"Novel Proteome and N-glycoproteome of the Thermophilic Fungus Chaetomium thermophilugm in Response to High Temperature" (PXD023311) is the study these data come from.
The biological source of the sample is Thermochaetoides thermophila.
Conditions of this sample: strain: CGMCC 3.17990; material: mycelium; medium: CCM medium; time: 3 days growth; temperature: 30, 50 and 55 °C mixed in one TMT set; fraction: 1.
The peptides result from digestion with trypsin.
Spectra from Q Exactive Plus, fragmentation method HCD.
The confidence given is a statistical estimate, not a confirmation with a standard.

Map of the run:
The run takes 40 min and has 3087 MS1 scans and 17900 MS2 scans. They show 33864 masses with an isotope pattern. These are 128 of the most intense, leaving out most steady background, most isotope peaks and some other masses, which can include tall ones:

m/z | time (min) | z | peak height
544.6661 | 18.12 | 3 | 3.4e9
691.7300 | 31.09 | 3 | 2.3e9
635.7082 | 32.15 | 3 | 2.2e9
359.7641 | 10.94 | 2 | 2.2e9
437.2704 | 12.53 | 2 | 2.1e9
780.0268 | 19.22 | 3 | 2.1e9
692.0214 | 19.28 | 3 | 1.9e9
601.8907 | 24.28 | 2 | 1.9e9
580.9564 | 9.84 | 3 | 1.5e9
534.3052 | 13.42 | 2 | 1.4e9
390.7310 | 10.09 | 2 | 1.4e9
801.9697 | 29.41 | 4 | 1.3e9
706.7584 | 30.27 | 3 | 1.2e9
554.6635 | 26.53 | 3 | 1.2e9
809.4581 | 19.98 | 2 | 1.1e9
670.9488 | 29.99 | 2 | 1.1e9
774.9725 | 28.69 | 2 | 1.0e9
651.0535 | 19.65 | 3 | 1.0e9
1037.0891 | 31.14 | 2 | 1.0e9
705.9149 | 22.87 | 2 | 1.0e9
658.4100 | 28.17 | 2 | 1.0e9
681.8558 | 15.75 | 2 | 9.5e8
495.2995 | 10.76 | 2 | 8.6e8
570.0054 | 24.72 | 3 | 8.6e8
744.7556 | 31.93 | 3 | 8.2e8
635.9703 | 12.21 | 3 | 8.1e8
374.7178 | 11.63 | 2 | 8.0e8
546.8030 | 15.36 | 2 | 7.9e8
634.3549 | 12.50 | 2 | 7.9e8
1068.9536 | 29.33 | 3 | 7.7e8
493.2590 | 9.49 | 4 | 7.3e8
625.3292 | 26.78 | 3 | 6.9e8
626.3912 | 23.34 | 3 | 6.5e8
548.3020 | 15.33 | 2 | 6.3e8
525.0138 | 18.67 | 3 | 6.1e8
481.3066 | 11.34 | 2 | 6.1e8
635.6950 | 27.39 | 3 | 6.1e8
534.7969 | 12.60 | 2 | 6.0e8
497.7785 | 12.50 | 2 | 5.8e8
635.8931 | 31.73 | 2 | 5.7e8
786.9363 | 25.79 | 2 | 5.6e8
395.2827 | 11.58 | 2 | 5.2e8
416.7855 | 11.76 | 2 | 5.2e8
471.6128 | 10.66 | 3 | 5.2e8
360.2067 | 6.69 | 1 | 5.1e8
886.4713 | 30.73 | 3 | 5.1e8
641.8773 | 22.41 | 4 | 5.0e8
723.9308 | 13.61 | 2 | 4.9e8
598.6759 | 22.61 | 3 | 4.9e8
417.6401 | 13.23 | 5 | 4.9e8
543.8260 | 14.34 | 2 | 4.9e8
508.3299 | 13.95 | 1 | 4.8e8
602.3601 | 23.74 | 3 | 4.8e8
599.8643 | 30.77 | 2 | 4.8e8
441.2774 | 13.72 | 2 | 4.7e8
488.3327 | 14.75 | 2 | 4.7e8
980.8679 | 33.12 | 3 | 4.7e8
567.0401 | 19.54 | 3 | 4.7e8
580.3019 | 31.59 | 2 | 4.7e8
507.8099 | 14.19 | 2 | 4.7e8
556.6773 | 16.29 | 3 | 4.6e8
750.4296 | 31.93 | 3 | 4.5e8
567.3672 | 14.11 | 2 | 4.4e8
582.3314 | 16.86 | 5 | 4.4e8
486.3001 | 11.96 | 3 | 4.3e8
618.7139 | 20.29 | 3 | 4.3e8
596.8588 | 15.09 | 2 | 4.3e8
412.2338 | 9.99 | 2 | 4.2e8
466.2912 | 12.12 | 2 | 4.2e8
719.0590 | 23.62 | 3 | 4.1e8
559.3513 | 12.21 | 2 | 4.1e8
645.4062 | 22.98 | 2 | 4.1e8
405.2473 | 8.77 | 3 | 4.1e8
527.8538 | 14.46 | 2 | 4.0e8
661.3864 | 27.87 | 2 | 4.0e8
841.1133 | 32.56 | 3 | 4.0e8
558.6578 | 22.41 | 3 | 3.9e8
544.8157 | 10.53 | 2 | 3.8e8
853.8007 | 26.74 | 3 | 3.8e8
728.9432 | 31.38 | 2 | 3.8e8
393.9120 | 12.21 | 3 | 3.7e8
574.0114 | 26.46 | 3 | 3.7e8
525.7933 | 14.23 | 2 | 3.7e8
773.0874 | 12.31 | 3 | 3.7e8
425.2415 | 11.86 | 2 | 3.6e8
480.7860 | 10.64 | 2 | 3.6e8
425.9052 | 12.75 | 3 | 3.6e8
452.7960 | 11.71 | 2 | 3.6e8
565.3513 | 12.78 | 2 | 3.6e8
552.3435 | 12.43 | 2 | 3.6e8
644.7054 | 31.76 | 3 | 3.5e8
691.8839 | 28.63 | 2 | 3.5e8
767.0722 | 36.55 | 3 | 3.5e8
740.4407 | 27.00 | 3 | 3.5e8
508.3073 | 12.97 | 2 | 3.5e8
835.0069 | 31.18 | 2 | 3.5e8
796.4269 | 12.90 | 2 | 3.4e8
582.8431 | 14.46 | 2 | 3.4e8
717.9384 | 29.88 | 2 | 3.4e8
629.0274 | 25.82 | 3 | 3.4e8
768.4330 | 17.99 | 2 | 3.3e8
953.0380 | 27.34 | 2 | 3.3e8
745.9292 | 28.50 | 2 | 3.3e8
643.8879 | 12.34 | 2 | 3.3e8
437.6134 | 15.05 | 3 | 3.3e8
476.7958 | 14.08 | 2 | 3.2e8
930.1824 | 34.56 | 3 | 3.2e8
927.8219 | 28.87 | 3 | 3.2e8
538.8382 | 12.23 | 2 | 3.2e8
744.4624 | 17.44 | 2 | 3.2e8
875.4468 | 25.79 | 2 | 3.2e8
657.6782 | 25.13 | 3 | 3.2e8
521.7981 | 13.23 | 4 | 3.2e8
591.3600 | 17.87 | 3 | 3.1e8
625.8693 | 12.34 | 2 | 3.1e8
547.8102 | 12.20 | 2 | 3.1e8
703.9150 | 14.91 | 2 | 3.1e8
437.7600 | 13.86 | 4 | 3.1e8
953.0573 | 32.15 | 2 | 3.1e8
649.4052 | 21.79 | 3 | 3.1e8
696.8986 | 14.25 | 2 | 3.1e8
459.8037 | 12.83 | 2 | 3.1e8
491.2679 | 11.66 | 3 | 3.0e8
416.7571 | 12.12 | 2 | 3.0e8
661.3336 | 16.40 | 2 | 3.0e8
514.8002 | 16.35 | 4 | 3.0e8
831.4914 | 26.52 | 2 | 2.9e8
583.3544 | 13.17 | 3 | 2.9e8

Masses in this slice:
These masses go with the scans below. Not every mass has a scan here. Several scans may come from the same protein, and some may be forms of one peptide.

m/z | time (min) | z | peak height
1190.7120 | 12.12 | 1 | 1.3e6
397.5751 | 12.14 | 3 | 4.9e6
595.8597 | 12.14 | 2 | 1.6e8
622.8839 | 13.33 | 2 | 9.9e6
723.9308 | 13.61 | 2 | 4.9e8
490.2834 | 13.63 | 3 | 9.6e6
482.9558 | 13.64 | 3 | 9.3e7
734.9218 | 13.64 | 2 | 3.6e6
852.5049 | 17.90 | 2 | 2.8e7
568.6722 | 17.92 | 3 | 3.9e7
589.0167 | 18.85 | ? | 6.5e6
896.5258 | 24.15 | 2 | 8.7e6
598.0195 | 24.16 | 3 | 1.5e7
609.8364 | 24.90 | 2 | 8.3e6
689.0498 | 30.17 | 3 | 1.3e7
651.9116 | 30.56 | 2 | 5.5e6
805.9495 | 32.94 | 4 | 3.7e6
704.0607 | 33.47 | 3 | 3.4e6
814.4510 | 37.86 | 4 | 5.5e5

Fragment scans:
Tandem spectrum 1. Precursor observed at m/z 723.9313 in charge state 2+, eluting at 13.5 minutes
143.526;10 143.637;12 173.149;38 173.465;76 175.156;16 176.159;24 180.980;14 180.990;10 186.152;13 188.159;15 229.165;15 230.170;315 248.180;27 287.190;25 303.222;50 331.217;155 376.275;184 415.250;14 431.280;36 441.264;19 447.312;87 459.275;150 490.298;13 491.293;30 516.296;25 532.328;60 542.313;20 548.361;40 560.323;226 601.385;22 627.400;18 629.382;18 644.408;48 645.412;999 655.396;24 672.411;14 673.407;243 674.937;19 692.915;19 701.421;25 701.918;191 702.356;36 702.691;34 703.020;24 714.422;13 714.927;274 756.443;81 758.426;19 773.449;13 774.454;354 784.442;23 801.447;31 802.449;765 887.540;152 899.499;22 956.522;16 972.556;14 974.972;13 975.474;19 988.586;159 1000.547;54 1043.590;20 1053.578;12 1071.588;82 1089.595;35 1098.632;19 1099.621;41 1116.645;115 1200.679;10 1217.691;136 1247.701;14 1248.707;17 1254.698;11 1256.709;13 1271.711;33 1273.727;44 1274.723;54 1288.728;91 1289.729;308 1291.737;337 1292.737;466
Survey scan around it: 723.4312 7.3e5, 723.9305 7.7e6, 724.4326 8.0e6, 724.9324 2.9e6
Interpreted peaks: 230.170 -> whole tag | 303.222 -> a(1) | 331.217 -> b(1) | 376.275 -> y(1) | 431.280 -> a(2) | 441.264 -> b(2)-H2O | 447.312 -> y(2) | 459.275 -> b(2) | 532.328 -> a(3) | 542.313 -> b(3)-H2O | 548.361 -> y(3) | 560.323 -> b(3) | 627.400 -> y(4)-H2O | 645.412 -> y(4) | 655.396 -> b(4)-H2O | 673.407 -> b(4) | 714.927 -> p-H2O^2 | 756.443 -> y(5)-H2O | 774.454 -> y(5) | 784.442 -> b(5)-H2O | 802.449 -> b(5) | 887.540 -> y(6) | 899.499 -> b(6) | 972.556 -> a(7) | 988.586 -> y(7) | 1000.547 -> b(7) | 1043.590 -> a(8) | 1053.578 -> b(8)-H2O | 1071.588 -> b(8) | 1098.632 -> y(8)-H2O | 1099.621 -> y(8)-NH3 | 1116.645 -> y(8)
Candidate peptides:
#1 [TMT6plex]-TQTLEPTAK[TMT6plex]	0.99
Source protein: ATP synthase subunit 5, mitochondrial (CTHT_0005850, G0RY90, Chaetomium thermophilum)

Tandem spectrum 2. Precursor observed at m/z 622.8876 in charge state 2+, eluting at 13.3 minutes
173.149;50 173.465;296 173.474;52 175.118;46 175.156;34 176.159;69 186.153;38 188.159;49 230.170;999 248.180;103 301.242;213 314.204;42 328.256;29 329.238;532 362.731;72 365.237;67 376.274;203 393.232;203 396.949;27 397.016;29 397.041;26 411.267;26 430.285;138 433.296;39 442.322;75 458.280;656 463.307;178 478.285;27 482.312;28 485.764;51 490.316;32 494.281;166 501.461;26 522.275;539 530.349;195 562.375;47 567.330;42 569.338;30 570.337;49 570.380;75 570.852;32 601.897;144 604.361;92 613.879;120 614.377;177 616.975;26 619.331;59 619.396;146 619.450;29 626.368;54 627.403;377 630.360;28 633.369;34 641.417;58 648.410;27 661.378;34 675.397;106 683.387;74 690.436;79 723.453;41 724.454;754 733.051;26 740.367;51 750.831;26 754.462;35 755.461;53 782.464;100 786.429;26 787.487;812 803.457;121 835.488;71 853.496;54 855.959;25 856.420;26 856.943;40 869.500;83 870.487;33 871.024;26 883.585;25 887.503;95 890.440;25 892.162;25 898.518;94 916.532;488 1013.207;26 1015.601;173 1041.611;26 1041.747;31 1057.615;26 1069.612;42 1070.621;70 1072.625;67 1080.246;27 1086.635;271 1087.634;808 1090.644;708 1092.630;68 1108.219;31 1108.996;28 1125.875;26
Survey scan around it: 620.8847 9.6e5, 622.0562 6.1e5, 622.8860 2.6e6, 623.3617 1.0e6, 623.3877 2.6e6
Interpreted peaks: 230.170 -> whole tag | 301.242 -> a(1) | 329.238 -> b(1) | 376.274 -> y(1) | 430.285 -> a(2) | 458.280 -> b(2) | 463.307 -> y(2) | 562.375 -> y(3) | 613.879 -> p-H2O^2 | 614.377 -> p-NH3^2 | 619.396 -> y(4) | 626.368 -> b(4) | 683.387 -> b(5) | 690.436 -> y(5) | 754.462 -> a(6) | 782.464 -> b(6) | 787.487 -> y(6) | 869.500 -> b(7) | 898.518 -> y(7)-H2O | 916.532 -> y(7)
Candidate peptides:
#1 [TMT6plex]-VEPAGVSK[TMT6plex]	0.90
Source protein: Lethal giant larvae (Lgl)-like C-terminal domain-containing protein (CTHT_0016850, G0S2D5, Chaetomium thermophilum)

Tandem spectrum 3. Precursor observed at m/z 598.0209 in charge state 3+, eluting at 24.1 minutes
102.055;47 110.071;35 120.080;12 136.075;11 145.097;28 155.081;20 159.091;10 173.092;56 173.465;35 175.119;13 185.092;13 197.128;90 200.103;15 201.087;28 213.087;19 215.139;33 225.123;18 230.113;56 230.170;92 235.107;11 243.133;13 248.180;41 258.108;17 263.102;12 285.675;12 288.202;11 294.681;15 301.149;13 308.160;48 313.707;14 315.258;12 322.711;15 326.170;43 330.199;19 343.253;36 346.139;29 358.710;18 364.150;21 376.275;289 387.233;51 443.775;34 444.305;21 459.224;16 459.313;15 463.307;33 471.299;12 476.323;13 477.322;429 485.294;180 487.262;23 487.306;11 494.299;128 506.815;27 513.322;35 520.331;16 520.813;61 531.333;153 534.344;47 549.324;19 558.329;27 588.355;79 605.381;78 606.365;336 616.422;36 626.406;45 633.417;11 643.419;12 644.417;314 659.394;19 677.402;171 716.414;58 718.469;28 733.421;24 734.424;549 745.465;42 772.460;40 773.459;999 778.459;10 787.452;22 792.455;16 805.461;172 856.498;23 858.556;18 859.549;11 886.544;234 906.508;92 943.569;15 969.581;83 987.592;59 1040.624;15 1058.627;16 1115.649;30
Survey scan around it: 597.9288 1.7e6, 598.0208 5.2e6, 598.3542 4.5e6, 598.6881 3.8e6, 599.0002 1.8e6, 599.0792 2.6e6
Interpreted peaks: 102.055 -> immonium E | 145.097 -> internal TA-CO | 155.081 -> internal TA-H2O | 173.092 -> internal TA | 197.128 -> internal IT-H2O | 200.103 -> internal AGA | 201.087 -> internal AE | 215.139 -> internal IT | 225.123 -> internal IE-H2O | 230.113 -> internal TAG | 230.170 -> whole tag | 243.133 -> internal IE | 258.108 -> internal GAE | 294.681 -> y(3)-H2O^2 | 301.149 -> internal TAGA | 315.258 -> a(1) | 330.199 -> y(4)-H2O^2 | 343.253 -> b(1) | 358.710 -> y(5)-H2O^2 | 376.275 -> y(1) | 444.305 -> b(2) | 459.313 -> y(2)-H2O | 477.322 -> y(2) | 513.322 -> b(3)-H2O | 531.333 -> b(3) | 588.355 -> y(3)-H2O | 606.365 -> y(3) | 616.422 -> a(4) | 626.406 -> b(4)-H2O | 644.417 -> b(4) | 659.394 -> y(4)-H2O | 677.402 -> y(4) | 716.414 -> y(5)-H2O | 734.424 -> y(5) | 745.465 -> a(5) | 773.459 -> b(5) | 787.452 -> y(6)-H2O | 805.461 -> y(6) | 886.544 -> b(6) | 906.508 -> y(7) | 969.581 -> b(7)-H2O | 987.592 -> b(7) | 1040.624 -> b(8)-H2O | 1058.627 -> b(8) | 1115.649 -> b(9)
Candidate peptides:
#1 [TMT6plex]-ITSIEITAGAETK[TMT6plex]	0.99
Source protein: RNA recognition motif-containing protein (CTHT_0044440, G0S940, Chaetomium thermophilum)

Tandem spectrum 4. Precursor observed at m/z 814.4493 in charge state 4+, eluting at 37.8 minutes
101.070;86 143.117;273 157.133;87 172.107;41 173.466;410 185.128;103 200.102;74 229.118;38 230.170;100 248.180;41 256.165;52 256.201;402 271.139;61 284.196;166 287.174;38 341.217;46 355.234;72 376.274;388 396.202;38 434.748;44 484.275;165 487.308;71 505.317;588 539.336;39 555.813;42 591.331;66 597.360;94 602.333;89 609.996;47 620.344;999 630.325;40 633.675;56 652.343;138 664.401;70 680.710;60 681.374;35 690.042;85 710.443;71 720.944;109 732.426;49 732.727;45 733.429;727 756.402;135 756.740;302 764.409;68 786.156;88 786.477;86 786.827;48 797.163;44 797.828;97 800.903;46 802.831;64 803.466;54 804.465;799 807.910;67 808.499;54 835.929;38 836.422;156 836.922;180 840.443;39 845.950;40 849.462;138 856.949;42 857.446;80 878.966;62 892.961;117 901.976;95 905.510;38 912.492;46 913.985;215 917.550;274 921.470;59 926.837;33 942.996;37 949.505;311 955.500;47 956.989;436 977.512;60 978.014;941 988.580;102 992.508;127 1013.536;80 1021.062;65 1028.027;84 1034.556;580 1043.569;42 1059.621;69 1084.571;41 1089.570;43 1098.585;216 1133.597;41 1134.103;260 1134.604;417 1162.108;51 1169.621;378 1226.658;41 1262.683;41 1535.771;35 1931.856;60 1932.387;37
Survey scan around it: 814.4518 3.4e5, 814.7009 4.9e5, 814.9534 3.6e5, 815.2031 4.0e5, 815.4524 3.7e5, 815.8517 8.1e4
Interpreted peaks: 101.070 -> immonium Q | 157.133 -> internal LA-CO | 172.107 -> internal QA-CO | 185.128 -> internal LA | 200.102 -> internal QA | 229.118 -> internal LD | 230.170 -> whole tag | 256.165 -> internal AAI | 271.139 -> internal QAA | 376.274 -> y(1) | 487.308 -> y(2)-H2O | 505.317 -> y(2) | 602.333 -> y(3)-H2O | 620.344 -> y(3) | 733.429 -> y(4) | 764.409 -> b(11)^2 | 804.465 -> y(5) | 849.462 -> b(13)^2 | 913.985 -> b(14)^2 | 917.550 -> y(6) | 949.505 -> b(15)^2 | 978.014 -> b(16)^2 | 988.580 -> y(7) | 1034.556 -> b(17)^2 | 1059.621 -> y(8) | 1089.570 -> b(18)-H2O^2 | 1098.585 -> b(18)^2 | 1134.103 -> b(19)^2 | 1134.604 -> b(19)^2 M+1 | 1169.621 -> b(20)^2
Candidate peptides:
#1 [TMT6plex]-ILAEILAH[Carbamidomethyl]GYC[Carbamidomethyl]VAEAGIQAAIALDEK[TMT6plex]	0.50
#2 [TMT6plex]-ILAE[Carbamidomethyl]ILAHGYC[Carbamidomethyl]VAEAGIQAAIALDEK[TMT6plex]	0.25
#3 other	0.25
Source protein: RNA recognition motif-containing protein (CTHT_0044440, G0S940, Chaetomium thermophilum), if the peptide is right

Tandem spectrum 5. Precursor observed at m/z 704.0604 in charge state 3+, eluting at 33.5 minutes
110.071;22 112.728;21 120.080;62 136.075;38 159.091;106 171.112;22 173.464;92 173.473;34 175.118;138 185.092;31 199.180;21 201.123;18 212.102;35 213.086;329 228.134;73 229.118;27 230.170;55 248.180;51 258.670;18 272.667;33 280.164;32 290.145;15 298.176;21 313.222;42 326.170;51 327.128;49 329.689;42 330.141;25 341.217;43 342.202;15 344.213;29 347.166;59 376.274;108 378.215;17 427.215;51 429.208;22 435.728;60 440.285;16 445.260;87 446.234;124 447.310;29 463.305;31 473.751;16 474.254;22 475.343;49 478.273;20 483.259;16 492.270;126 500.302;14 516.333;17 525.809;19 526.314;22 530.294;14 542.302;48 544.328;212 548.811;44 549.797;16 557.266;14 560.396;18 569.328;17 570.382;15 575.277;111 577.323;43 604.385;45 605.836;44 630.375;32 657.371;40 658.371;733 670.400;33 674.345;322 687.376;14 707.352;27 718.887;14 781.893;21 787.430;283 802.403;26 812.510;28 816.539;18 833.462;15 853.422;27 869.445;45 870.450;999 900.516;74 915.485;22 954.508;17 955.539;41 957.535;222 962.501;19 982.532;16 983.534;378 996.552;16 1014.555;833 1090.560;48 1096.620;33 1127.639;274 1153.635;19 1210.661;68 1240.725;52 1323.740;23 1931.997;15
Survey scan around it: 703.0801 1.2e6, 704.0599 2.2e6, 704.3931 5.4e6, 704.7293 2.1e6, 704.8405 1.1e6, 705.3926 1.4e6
Interpreted peaks: 171.112 -> internal IG | 175.118 -> y(1) | 185.092 -> internal PD-CO | 201.123 -> internal TV | 212.102 -> internal NP | 213.086 -> internal PD | 228.134 -> internal IGG | 229.118 -> internal DI | 230.170 -> whole tag | 290.145 -> y(2) | 326.170 -> internal PDI | 327.128 -> internal NPD | 330.141 -> y(3)-NH3 | 341.217 -> internal IIGG | 342.202 -> internal DII | 344.213 -> b(1) | 347.166 -> y(3) | 429.208 -> y(4)-NH3 | 445.260 -> b(2) | 446.234 -> y(4) | 516.333 -> a(3) | 526.314 -> b(3)-H2O | 544.328 -> b(3) | 557.266 -> y(5)-H2O | 575.277 -> y(5) | 630.375 -> a(4) | 658.371 -> b(4) | 674.345 -> y(6) | 787.430 -> y(7) | 833.462 -> y(16)^2 | 853.422 -> b(6)-NH3 | 870.450 -> b(6) | 900.516 -> y(8) | 955.539 -> a(7) | 957.535 -> y(9) | 983.534 -> b(7) | 996.552 -> y(10)-H2O | 1014.555 -> y(10) | 1096.620 -> b(8) | 1127.639 -> y(11) | 1153.635 -> b(9) | 1210.661 -> b(10) | 1240.725 -> y(12) | 1323.740 -> b(11)
Candidate peptides:
#1 [TMT6plex]-NTVNPDIIGGLIVEVGDR	0.99
Source protein: ATP synthase subunit 5, mitochondrial (CTHT_0005850, G0RY90, Chaetomium thermophilum)

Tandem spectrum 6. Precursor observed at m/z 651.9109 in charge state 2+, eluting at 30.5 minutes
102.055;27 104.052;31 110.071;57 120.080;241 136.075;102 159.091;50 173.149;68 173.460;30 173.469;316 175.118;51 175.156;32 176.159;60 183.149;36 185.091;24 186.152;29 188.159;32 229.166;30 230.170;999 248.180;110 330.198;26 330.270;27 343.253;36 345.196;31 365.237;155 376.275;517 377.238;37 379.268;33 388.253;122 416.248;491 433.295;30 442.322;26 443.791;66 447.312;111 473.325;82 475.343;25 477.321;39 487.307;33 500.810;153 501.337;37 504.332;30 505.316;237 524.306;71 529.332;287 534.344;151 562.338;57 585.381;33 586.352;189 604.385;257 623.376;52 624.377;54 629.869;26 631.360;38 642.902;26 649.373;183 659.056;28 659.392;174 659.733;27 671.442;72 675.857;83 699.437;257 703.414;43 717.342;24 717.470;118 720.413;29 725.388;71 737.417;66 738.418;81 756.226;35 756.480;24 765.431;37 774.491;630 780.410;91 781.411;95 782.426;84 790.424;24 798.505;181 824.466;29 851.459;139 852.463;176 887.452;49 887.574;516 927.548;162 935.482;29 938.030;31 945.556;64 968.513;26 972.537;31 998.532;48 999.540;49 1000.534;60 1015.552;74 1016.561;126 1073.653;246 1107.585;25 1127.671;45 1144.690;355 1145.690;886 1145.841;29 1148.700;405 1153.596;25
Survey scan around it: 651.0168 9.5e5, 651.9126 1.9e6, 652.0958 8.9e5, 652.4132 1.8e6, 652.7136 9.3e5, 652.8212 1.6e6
Interpreted peaks: 102.055 -> immonium E | 159.091 -> immonium W | 230.170 -> whole tag | 376.275 -> y(1) | 388.253 -> a(1) | 416.248 -> b(1) | 487.307 -> y(2)-H2O | 501.337 -> a(2) | 505.316 -> y(2) | 529.332 -> b(2) | 586.352 -> b(3) | 604.385 -> y(3) | 642.902 -> p-H2O^2 | 671.442 -> a(4) | 699.437 -> b(4) | 717.470 -> y(4) | 756.480 -> y(5)-H2O | 774.491 -> y(5) | 798.505 -> b(5) | 887.574 -> y(6) | 927.548 -> b(6)
Candidate peptides:
#1 [TMT6plex]-WLGLVEK[TMT6plex]	0.99
Source protein: Lethal giant larvae (Lgl)-like C-terminal domain-containing protein (CTHT_0016850, G0S2D5, Chaetomium thermophilum)

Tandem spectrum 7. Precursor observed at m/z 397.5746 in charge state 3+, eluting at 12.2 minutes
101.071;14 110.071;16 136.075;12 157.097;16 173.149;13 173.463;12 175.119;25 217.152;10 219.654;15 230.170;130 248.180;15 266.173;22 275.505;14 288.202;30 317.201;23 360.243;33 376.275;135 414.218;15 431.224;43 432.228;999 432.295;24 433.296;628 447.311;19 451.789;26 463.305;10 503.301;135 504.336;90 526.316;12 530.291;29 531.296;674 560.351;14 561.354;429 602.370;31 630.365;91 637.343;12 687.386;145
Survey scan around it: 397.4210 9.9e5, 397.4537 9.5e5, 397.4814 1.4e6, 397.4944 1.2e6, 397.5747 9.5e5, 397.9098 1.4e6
Interpreted peaks: 157.097 -> internal VG | 217.152 -> y(2)^2 | 230.170 -> whole tag | 317.201 -> b(1) | 376.275 -> y(1) | 414.218 -> b(2)-H2O | 432.228 -> b(2) | 433.296 -> y(2) | 503.301 -> a(3) | 504.336 -> y(3) | 531.296 -> b(3) | 561.354 -> y(4) | 602.370 -> a(4) | 630.365 -> b(4) | 687.386 -> b(5)
Candidate peptides:
#1 [TMT6plex]-SDVVGAGK[TMT6plex]	0.99
Source protein: ATP synthase subunit 5, mitochondrial (CTHT_0005850, G0RY90, Chaetomium thermophilum)

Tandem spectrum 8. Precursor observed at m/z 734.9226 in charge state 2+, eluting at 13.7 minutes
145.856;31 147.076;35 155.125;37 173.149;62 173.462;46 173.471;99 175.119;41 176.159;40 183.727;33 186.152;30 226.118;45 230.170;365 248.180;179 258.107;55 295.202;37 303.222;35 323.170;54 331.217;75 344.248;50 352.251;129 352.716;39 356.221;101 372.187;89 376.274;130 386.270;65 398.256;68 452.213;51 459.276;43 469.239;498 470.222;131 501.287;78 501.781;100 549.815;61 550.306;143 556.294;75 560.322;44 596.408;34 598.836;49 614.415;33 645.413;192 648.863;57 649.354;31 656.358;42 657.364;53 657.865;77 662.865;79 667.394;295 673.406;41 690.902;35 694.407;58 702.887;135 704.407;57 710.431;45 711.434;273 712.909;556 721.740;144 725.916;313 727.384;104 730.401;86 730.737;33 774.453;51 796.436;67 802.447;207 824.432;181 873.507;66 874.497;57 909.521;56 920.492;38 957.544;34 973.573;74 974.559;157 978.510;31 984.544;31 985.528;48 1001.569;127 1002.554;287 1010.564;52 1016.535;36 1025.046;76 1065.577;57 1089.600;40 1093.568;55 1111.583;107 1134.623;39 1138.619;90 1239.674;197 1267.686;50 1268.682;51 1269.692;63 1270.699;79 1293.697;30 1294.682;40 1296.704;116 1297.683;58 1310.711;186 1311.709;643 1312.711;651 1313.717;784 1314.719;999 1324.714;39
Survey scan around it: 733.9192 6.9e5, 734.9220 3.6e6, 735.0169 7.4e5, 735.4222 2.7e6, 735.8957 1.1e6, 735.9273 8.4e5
Interpreted peaks: 230.170 -> whole tag | 303.222 -> a(1) | 331.217 -> b(1) | 376.274 -> y(1) | 459.276 -> b(2) | 560.322 -> b(3) | 645.413 -> y(4) | 673.406 -> b(4) | 725.916 -> p-H2O^2 | 796.436 -> y(5) | 824.432 -> b(5) | 909.521 -> y(6) | 1010.564 -> y(7) | 1065.577 -> a(8) | 1093.568 -> b(8) | 1138.619 -> y(8)
Candidate peptides:
#1 [TMT6plex]-TQTLEPTAK[TMT6plex] plus a sodium ion in place of a proton (+21.982 Da), site not determined	0.40
#2 other	0.60
Source protein: ATP synthase subunit 5, mitochondrial (CTHT_0005850, G0RY90, Chaetomium thermophilum), if the peptide is right

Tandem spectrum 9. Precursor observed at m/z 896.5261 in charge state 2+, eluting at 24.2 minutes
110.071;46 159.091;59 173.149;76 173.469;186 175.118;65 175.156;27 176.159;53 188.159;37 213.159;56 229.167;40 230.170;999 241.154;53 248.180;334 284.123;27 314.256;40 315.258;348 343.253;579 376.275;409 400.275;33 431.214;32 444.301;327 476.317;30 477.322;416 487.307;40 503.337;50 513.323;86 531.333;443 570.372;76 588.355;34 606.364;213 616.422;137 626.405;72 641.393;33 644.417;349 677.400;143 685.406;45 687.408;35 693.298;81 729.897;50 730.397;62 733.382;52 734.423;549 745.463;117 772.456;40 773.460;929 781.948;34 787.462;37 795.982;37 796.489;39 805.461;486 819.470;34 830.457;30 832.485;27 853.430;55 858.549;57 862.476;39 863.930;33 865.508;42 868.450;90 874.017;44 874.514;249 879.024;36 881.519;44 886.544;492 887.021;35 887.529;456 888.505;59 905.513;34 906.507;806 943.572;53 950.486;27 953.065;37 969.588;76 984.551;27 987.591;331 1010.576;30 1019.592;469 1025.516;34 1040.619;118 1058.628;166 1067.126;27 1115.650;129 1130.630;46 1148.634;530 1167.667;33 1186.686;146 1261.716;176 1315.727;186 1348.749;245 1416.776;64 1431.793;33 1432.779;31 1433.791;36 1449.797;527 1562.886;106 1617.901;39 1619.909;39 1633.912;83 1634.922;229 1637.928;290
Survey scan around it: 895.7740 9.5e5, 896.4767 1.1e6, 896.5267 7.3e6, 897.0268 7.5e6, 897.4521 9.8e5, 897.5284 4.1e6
The same neutral mass as scan 3, in a different charge state and at about the same time. Shared peaks include scan 3's b(9), y(1), y(2), y(3), y(4), y(5), y(6) and y(7).
Interpreted peaks: 230.170 -> whole tag | 315.258 -> a(1) | 343.253 -> b(1) | 376.275 -> y(1) | 431.214 -> internal TSIE | 444.301 -> b(2) | 477.322 -> y(2) | 503.337 -> a(3) | 513.323 -> b(3)-H2O | 531.333 -> b(3) | 588.355 -> y(3)-H2O | 606.364 -> y(3) | 616.422 -> a(4) | 626.405 -> b(4)-H2O | 644.417 -> b(4) | 677.400 -> y(4) | 734.423 -> y(5) | 745.463 -> a(5) | 773.460 -> b(5) | 805.461 -> y(6) | 858.549 -> a(6) | 886.544 -> b(6) | 888.505 -> y(7)-H2O | 906.507 -> y(7) | 969.588 -> b(7)-H2O | 987.591 -> b(7) | 1019.592 -> y(8) | 1040.619 -> b(8)-H2O | 1058.628 -> b(8) | 1115.650 -> b(9) | 1130.630 -> y(9)-H2O | 1148.634 -> y(9) | 1186.686 -> b(10) | 1261.716 -> y(10) | 1315.727 -> b(11) | 1348.749 -> y(11) | 1416.776 -> b(12) | 1431.793 -> y(12)-H2O | 1432.779 -> y(12)-NH3 | 1433.791 -> y(12)-NH3 M+1 | 1449.797 -> y(12)
Candidate peptides:
#1 [TMT6plex]-ITSIEITAGAETK[TMT6plex]	0.99
Source protein: RNA recognition motif-containing protein (CTHT_0044440, G0S940, Chaetomium thermophilum)

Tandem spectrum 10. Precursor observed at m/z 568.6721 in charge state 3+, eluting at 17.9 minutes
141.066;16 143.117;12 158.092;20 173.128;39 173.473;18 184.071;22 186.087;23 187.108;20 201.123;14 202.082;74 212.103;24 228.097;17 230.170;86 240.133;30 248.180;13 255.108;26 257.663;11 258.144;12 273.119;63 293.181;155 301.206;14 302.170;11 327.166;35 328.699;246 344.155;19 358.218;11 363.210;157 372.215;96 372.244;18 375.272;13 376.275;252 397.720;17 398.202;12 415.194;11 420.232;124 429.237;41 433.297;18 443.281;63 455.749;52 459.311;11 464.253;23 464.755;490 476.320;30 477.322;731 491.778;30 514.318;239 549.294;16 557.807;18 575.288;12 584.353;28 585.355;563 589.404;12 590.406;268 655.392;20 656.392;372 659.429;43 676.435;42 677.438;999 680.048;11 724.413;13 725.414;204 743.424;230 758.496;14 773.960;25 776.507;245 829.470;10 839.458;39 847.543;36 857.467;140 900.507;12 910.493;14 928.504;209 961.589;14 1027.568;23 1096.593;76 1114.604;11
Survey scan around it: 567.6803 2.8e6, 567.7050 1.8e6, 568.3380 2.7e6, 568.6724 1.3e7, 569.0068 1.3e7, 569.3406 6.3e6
Interpreted peaks: 158.092 -> internal NA-CO | 173.128 -> internal SI-CO | 184.071 -> internal SN-H2O | 186.087 -> internal NA | 187.108 -> internal VS | 201.123 -> internal SI | 202.082 -> internal SN | 230.170 -> whole tag | 240.133 -> internal AVS-H2O | 255.108 -> internal ASN-H2O | 258.144 -> internal AVS | 273.119 -> internal ASN | 301.206 -> b(1) | 302.170 -> internal SIT | 344.155 -> internal AASN | 372.244 -> b(2) | 376.275 -> y(1) | 443.281 -> b(3) | 459.311 -> y(2)-H2O | 477.322 -> y(2) | 514.318 -> b(4) | 585.355 -> b(5) | 590.406 -> y(3) | 656.392 -> b(6) | 659.429 -> y(4)-H2O | 677.438 -> y(4) | 725.414 -> b(7)-H2O | 743.424 -> b(7) | 758.496 -> y(5)-H2O | 776.507 -> y(5) | 829.470 -> a(8) | 839.458 -> b(8)-H2O | 847.543 -> y(6) | 857.467 -> b(8) | 900.507 -> a(9) | 910.493 -> b(9)-H2O | 928.504 -> b(9) | 961.589 -> y(7) | 1027.568 -> b(10) | 1096.593 -> b(11)-H2O | 1114.604 -> b(11)
Candidate peptides:
#1 [TMT6plex]-AAAAAASNAVSITK[TMT6plex]	0.99
Source protein: NADH-ubiquinone oxidoreductase-like protein (CTHT_0063510, G0SEF0, Chaetomium thermophilum)

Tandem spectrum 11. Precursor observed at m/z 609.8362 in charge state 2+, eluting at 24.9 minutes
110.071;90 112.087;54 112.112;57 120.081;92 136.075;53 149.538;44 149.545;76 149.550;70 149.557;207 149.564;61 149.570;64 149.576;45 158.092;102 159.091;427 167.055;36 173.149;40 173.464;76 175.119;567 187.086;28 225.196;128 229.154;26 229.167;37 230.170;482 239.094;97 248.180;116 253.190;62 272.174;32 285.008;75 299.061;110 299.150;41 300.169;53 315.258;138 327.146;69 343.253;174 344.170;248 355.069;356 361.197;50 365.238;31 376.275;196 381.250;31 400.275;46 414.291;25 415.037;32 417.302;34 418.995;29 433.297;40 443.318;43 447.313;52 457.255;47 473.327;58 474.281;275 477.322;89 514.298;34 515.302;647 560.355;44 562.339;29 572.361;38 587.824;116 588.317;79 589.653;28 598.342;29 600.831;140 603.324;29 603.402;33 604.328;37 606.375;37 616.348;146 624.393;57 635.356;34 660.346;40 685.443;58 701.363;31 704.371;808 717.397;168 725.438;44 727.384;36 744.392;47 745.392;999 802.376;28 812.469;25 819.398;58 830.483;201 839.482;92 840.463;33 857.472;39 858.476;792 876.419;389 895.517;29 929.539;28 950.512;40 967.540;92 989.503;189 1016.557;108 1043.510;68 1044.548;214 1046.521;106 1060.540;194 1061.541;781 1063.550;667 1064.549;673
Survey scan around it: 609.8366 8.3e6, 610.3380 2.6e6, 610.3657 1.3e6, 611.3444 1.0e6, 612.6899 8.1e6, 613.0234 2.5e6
Interpreted peaks: 112.087 -> immonium R-NH3 | 158.092 -> y(1)-NH3 | 159.091 -> immonium W | 175.119 -> y(1) | 230.170 -> whole tag | 272.174 -> internal LW-CO | 300.169 -> internal LW | 315.258 -> a(1) | 343.253 -> b(1) | 344.170 -> y(2)-NH3 | 361.197 -> y(2) | 400.275 -> b(2) | 457.255 -> y(3)-NH3 | 474.281 -> y(3) | 515.302 -> b(3) | 598.342 -> b(4)-H2O | 600.831 -> p-H2O^2 | 603.324 -> y(4) | 616.348 -> b(4) | 704.371 -> y(5) | 717.397 -> a(5) | 727.384 -> b(5)-H2O | 745.392 -> b(5) | 802.376 -> y(6)-NH3 | 819.398 -> y(6) | 830.483 -> a(6) | 840.463 -> b(6)-H2O | 858.476 -> b(6) | 876.419 -> y(7) | 1016.557 -> a(7) | 1044.548 -> b(7)
Candidate peptides:
#1 [TMT6plex]-LGDTELWR	0.99
Source protein: mitogen-activated protein kinase (CTHT_0022860, G0S4H6, Chaetomium thermophilum)

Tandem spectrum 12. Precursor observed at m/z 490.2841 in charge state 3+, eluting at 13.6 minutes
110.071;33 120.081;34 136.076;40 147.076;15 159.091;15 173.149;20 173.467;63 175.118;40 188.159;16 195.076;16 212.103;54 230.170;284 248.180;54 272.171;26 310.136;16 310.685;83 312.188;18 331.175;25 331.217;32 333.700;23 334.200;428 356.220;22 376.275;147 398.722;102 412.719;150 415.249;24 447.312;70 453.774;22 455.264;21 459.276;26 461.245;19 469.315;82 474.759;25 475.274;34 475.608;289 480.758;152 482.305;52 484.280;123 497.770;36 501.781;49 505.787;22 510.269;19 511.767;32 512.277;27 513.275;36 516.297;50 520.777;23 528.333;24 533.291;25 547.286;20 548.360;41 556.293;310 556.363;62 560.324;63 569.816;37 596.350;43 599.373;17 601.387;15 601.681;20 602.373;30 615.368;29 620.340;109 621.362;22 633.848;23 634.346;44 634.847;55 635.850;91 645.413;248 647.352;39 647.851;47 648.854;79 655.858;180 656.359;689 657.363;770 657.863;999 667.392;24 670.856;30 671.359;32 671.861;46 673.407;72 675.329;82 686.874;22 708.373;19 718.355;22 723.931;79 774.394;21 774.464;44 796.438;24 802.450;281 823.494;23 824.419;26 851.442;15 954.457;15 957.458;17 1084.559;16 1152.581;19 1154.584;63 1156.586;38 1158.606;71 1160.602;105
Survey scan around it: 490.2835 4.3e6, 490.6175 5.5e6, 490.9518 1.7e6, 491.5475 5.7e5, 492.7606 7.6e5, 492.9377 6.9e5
Interpreted peaks: no assignments
Candidate peptides: unknown

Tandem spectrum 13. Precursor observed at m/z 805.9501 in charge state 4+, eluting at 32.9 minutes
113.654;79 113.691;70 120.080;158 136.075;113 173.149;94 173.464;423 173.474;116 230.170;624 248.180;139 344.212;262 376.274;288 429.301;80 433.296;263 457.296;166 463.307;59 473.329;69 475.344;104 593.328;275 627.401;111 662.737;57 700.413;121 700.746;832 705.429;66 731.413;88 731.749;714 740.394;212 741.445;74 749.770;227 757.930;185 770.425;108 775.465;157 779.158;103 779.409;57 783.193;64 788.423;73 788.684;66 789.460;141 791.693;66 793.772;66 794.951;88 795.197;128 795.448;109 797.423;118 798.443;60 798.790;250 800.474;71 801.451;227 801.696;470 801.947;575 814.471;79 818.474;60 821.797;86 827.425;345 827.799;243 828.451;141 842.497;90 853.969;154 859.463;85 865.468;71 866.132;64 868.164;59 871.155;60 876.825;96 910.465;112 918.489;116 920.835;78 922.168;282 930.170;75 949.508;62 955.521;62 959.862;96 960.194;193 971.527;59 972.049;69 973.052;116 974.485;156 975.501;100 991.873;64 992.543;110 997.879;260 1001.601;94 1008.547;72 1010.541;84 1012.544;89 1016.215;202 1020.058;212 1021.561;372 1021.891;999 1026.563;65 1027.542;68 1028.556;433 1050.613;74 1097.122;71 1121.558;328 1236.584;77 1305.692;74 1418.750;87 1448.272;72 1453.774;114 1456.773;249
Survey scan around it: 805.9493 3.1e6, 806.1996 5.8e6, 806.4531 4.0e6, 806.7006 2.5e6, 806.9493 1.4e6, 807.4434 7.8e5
Interpreted peaks: 120.080 -> immonium F | 230.170 -> whole tag | 344.212 -> b(1) | 376.274 -> y(1) | 429.301 -> a(2) | 433.296 -> y(2) | 457.296 -> b(2) | 593.328 -> y(3) | 627.401 -> b(4) | 700.746 -> b(13)^3 | 731.749 -> y(12)^3 | 740.394 -> y(4) | 741.445 -> b(5) | 749.770 -> b(14)^3 | 757.930 -> b(10)^2 | 788.423 -> y(9)-H2O^2 | 793.772 -> y(14)^3 | 797.423 -> y(9)^2 | 798.790 -> b(15)^3 | 801.451 -> p-H2O^4 | 801.696 -> p-NH3^4 | 801.947 -> p-NH3^4 M+1 | 814.471 -> b(11)^2 | 827.425 -> y(5) | 827.799 -> b(16)^3 | 842.497 -> b(6) | 853.969 -> y(10)^2 | 865.468 -> y(16)^3 | 876.825 -> b(17)^3 | 918.489 -> y(11)^2 | 922.168 -> y(18)^3 | 930.170 -> b(18)^3 | 959.862 -> y(19)^3 | 960.194 -> y(19)^3 M+1 | 974.485 -> y(6) | 1010.541 -> b(8)-H2O | 1028.556 -> b(8) | 1050.613 -> b(13)^2 | 1097.122 -> y(12)^2 | 1121.558 -> y(7) | 1236.584 -> y(8)
Candidate peptides:
#1 [TMT6plex]-NIGLNTADK[TMT6plex]EIK[TMT6plex]DFFSFC[Carbamidomethyl]GK[TMT6plex]	0.99
Source protein: RNA recognition motif-containing protein (CTHT_0044440, G0S940, Chaetomium thermophilum)

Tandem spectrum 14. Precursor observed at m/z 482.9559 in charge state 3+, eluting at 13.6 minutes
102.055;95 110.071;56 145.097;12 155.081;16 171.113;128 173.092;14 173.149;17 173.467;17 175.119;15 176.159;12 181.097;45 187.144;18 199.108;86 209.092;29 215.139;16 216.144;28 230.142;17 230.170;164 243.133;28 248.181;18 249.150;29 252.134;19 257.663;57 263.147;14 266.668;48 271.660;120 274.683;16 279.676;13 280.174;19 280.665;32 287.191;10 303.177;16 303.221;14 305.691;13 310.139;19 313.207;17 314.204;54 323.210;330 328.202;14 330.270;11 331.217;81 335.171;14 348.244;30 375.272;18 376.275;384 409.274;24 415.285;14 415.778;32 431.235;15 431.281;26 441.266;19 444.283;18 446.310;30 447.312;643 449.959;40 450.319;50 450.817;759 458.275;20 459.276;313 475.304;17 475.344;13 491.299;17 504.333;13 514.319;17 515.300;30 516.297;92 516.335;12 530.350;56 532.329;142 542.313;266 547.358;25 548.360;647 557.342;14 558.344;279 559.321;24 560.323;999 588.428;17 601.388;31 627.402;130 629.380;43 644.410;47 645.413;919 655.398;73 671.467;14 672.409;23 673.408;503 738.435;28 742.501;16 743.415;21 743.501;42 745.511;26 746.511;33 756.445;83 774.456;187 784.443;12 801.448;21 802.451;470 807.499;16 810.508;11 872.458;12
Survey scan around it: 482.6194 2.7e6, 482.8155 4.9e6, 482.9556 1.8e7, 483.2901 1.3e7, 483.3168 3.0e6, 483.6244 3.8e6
The same neutral mass as scan 1, in a different charge state and at about the same time. The peaks in common include that scan's b(3), b(4), b(5), y(1), y(2), y(3), y(4) and y(5).
Interpreted peaks: 102.055 -> immonium E | 145.097 -> internal TA-CO | 155.081 -> internal TA-H2O | 171.113 -> internal PT-CO | 173.092 -> internal TA | 181.097 -> internal PT-H2O | 187.144 -> internal TL-CO | 199.108 -> internal PT | 215.139 -> internal TL | 230.170 -> whole tag | 243.133 -> internal LE | 274.683 -> y(3)^2 | 303.221 -> a(1) | 314.204 -> y(4)-H2O^2 | 323.210 -> y(4)^2 | 331.217 -> b(1) | 376.275 -> y(1) | 431.281 -> a(2) | 441.266 -> b(2)-H2O | 447.312 -> y(2) | 459.276 -> b(2) | 530.350 -> y(3)-H2O | 532.329 -> a(3) | 542.313 -> b(3)-H2O | 548.360 -> y(3) | 560.323 -> b(3) | 627.402 -> y(4)-H2O | 645.413 -> y(4) | 655.398 -> b(4)-H2O | 673.408 -> b(4) | 756.445 -> y(5)-H2O | 774.456 -> y(5) | 784.443 -> b(5)-H2O | 802.451 -> b(5)
Candidate peptides:
#1 [TMT6plex]-TQTLEPTAK[TMT6plex]	0.99
Source protein: ATP synthase subunit 5, mitochondrial (CTHT_0005850, G0RY90, Chaetomium thermophilum)

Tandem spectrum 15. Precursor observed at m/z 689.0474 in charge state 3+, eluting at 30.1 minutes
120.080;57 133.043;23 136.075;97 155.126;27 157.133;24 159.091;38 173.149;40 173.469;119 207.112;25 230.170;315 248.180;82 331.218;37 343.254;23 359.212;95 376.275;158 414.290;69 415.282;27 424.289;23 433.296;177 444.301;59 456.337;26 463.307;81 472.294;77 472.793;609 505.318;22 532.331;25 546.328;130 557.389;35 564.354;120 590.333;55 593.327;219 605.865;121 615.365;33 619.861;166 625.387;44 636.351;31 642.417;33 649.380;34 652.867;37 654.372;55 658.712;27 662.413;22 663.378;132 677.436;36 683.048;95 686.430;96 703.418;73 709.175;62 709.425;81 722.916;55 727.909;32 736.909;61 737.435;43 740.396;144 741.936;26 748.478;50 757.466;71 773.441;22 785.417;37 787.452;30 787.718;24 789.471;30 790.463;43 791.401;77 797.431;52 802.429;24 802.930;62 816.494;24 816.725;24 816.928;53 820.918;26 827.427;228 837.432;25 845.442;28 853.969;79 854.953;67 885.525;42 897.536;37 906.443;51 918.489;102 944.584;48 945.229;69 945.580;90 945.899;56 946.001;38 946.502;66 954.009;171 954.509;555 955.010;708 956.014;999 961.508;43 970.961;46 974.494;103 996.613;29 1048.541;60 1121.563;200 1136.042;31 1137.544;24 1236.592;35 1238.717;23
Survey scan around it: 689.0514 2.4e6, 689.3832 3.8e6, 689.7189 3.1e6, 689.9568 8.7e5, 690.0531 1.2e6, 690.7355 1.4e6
Compared with scan 13, this peptide measures about 1155.65 Da lighter. Recurring here: that scan's y(3), y(4), y(5), y(6), y(7), y(8), y(9)^2 and y(10)^2. Shifted by that mass, divided by the ion's charge: that scan's b(13)^2 to 472.793 (b(4)^2 here).
Interpreted peaks: 120.080 -> immonium F | 133.043 -> immonium C(cam) | 230.170 -> whole tag | 331.218 -> a(1) | 359.212 -> b(1) | 376.275 -> y(1) | 415.282 -> b(3)^2 | 433.296 -> y(2) | 444.301 -> a(2) | 472.294 -> b(2) | 472.793 -> b(4)^2 | 546.328 -> b(5)^2 | 593.327 -> y(3) | 619.861 -> b(6)^2 | 654.372 -> b(7)-H2O^2 | 663.378 -> b(7)^2 | 683.048 -> p-H2O^3 | 727.909 -> b(8)-H2O^2 | 736.909 -> b(8)^2 | 740.396 -> y(4) | 797.431 -> y(9)^2 | 816.928 -> b(9)^2 | 827.427 -> y(5) | 845.442 -> b(10)^2 | 853.969 -> y(10)^2 | 944.584 -> b(4) | 974.494 -> y(6) | 1121.563 -> y(7) | 1236.592 -> y(8) | 1238.717 -> b(6)
Candidate peptides:
#1 [TMT6plex]-EIK[TMT6plex]DFFSFC[Carbamidomethyl]GK[TMT6plex]	0.99
Source protein: RNA recognition motif-containing protein (CTHT_0044440, G0S940, Chaetomium thermophilum)

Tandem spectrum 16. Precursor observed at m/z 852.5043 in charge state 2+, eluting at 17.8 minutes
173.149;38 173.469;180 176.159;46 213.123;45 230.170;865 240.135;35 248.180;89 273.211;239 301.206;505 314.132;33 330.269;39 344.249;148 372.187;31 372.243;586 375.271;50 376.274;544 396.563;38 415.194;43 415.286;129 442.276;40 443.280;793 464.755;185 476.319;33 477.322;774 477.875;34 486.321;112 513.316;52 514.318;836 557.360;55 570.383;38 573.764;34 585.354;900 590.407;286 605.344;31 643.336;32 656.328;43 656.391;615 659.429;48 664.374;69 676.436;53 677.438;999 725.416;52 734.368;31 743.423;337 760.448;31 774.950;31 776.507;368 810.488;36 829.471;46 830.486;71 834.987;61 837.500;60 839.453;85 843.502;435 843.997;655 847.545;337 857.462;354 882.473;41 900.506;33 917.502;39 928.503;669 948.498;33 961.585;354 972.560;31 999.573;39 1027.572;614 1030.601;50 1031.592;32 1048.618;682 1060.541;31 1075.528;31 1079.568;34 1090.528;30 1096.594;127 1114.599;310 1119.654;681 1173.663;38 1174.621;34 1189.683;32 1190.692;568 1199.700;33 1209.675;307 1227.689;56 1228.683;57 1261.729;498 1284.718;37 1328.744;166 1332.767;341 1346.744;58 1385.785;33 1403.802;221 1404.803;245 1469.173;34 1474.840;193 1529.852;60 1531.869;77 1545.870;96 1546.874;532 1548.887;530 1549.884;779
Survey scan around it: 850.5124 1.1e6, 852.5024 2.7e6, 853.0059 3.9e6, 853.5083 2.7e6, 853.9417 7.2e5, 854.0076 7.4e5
Same neutral mass as scan 10, in a different charge state and at about the same time. Shared peaks include scan 10's b(11), y(1), y(2), y(3), y(4), y(5), y(6) and y(7).
Interpreted peaks: 230.170 -> whole tag | 273.211 -> a(1) | 301.206 -> b(1) | 344.249 -> a(2) | 372.187 -> internal SNAV | 372.243 -> b(2) | 376.274 -> y(1) | 415.286 -> a(3) | 443.280 -> b(3) | 477.322 -> y(2) | 486.321 -> a(4) | 514.318 -> b(4) | 557.360 -> a(5) | 585.354 -> b(5) | 590.407 -> y(3) | 656.391 -> b(6) | 659.429 -> y(4)-H2O | 677.438 -> y(4) | 725.416 -> b(7)-H2O | 743.423 -> b(7) | 776.507 -> y(5) | 829.471 -> a(8) | 839.453 -> b(8)-H2O | 843.502 -> p-H2O^2 | 843.997 -> p-NH3^2 | 847.545 -> y(6) | 857.462 -> b(8) | 900.506 -> a(9) | 928.503 -> b(9) | 961.585 -> y(7) | 999.573 -> a(10) | 1027.572 -> b(10) | 1030.601 -> y(8)-H2O | 1031.592 -> y(8)-NH3 | 1048.618 -> y(8) | 1096.594 -> b(11)-H2O | 1114.599 -> b(11) | 1119.654 -> y(9) | 1173.663 -> y(10)-NH3 | 1190.692 -> y(10) | 1209.675 -> b(12)-H2O | 1227.689 -> b(12) | 1228.683 -> b(12) M+1 | 1261.729 -> y(11) | 1328.744 -> b(13) | 1332.767 -> y(12) | 1385.785 -> y(13)-H2O | 1403.802 -> y(13) | 1404.803 -> y(13) M+1
Candidate peptides:
#1 [TMT6plex]-AAAAAASNAVSITK[TMT6plex]	0.99
Source protein: NADH-ubiquinone oxidoreductase-like protein (CTHT_0063510, G0SEF0, Chaetomium thermophilum)

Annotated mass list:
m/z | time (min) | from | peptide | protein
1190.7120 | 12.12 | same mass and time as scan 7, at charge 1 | [TMT6plex]-SDVVGAGK[TMT6plex] | ATP synthase subunit 5, mitochondrial (G0RY90)
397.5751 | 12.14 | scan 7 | [TMT6plex]-SDVVGAGK[TMT6plex] | ATP synthase subunit 5, mitochondrial (G0RY90)
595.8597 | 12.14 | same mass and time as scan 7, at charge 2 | [TMT6plex]-SDVVGAGK[TMT6plex] | ATP synthase subunit 5, mitochondrial (G0RY90)
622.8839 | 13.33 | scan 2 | [TMT6plex]-VEPAGVSK[TMT6plex] | Lethal giant larvae (Lgl)-like C-terminal domain-containing protein (G0S2D5)
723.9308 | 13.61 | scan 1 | [TMT6plex]-TQTLEPTAK[TMT6plex] | ATP synthase subunit 5, mitochondrial (G0RY90)
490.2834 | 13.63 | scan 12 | no label | -
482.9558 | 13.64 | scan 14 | [TMT6plex]-TQTLEPTAK[TMT6plex] | ATP synthase subunit 5, mitochondrial (G0RY90)
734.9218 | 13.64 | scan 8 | [TMT6plex]-TQTLEPTAK[TMT6plex] with a sodium ion in place of a proton (+21.982 Da) (unlocalised) (only a guess) | ATP synthase subunit 5, mitochondrial (G0RY90), if the peptide is right
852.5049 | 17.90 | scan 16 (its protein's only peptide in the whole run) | [TMT6plex]-AAAAAASNAVSITK[TMT6plex] | NADH-ubiquinone oxidoreductase-like protein (G0SEF0) (rests on one peptide)
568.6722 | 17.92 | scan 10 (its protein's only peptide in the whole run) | [TMT6plex]-AAAAAASNAVSITK[TMT6plex] | NADH-ubiquinone oxidoreductase-like protein (G0SEF0) (rests on one peptide)
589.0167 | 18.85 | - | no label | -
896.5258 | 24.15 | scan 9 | [TMT6plex]-ITSIEITAGAETK[TMT6plex] | RNA recognition motif-containing protein (G0S940)
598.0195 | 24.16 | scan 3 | [TMT6plex]-ITSIEITAGAETK[TMT6plex] | RNA recognition motif-containing protein (G0S940)
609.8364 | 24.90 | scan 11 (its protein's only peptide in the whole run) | [TMT6plex]-LGDTELWR | mitogen-activated protein kinase (G0S4H6) (rests on one peptide)
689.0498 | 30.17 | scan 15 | [TMT6plex]-EIK[TMT6plex]DFFSFC[Carbamidomethyl]GK[TMT6plex] | RNA recognition motif-containing protein (G0S940)
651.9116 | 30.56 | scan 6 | [TMT6plex]-WLGLVEK[TMT6plex] | Lethal giant larvae (Lgl)-like C-terminal domain-containing protein (G0S2D5)
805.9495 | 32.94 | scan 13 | [TMT6plex]-NIGLNTADK[TMT6plex]EIK[TMT6plex]DFFSFC[Carbamidomethyl]GK[TMT6plex] | RNA recognition motif-containing protein (G0S940)
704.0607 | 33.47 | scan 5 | [TMT6plex]-NTVNPDIIGGLIVEVGDR | ATP synthase subunit 5, mitochondrial (G0RY90)
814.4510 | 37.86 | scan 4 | [TMT6plex]-ILAEILAH[Carbamidomethyl]GYC[Carbamidomethyl]VAEAGIQAAIALDEK[TMT6plex] (only a guess) | RNA recognition motif-containing protein (G0S940), if the peptide is right

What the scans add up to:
- Scans 1, 5, 7 and 14: 3 peptides of ATP synthase subunit 5, mitochondrial (CTHT_0005850, G0RY90, Chaetomium thermophilum). These scans cover residues 60-68, 174-181 and 187-204 of its 225 residues. Scan 8 may belong here too.
- Scans 2 and 6: 2 peptides of Lethal giant larvae (Lgl)-like C-terminal domain-containing protein (CTHT_0016850, G0S2D5, Chaetomium thermophilum). These scans cover residues 469-475 and 753-760 of its 1065 residues.
- Scans 3, 9, 13 and 15: 3 peptides of RNA recognition motif-containing protein (CTHT_0044440, G0S940, Chaetomium thermophilum). These scans cover residues 9-41 of its 266 residues. Scan 4 may belong here too.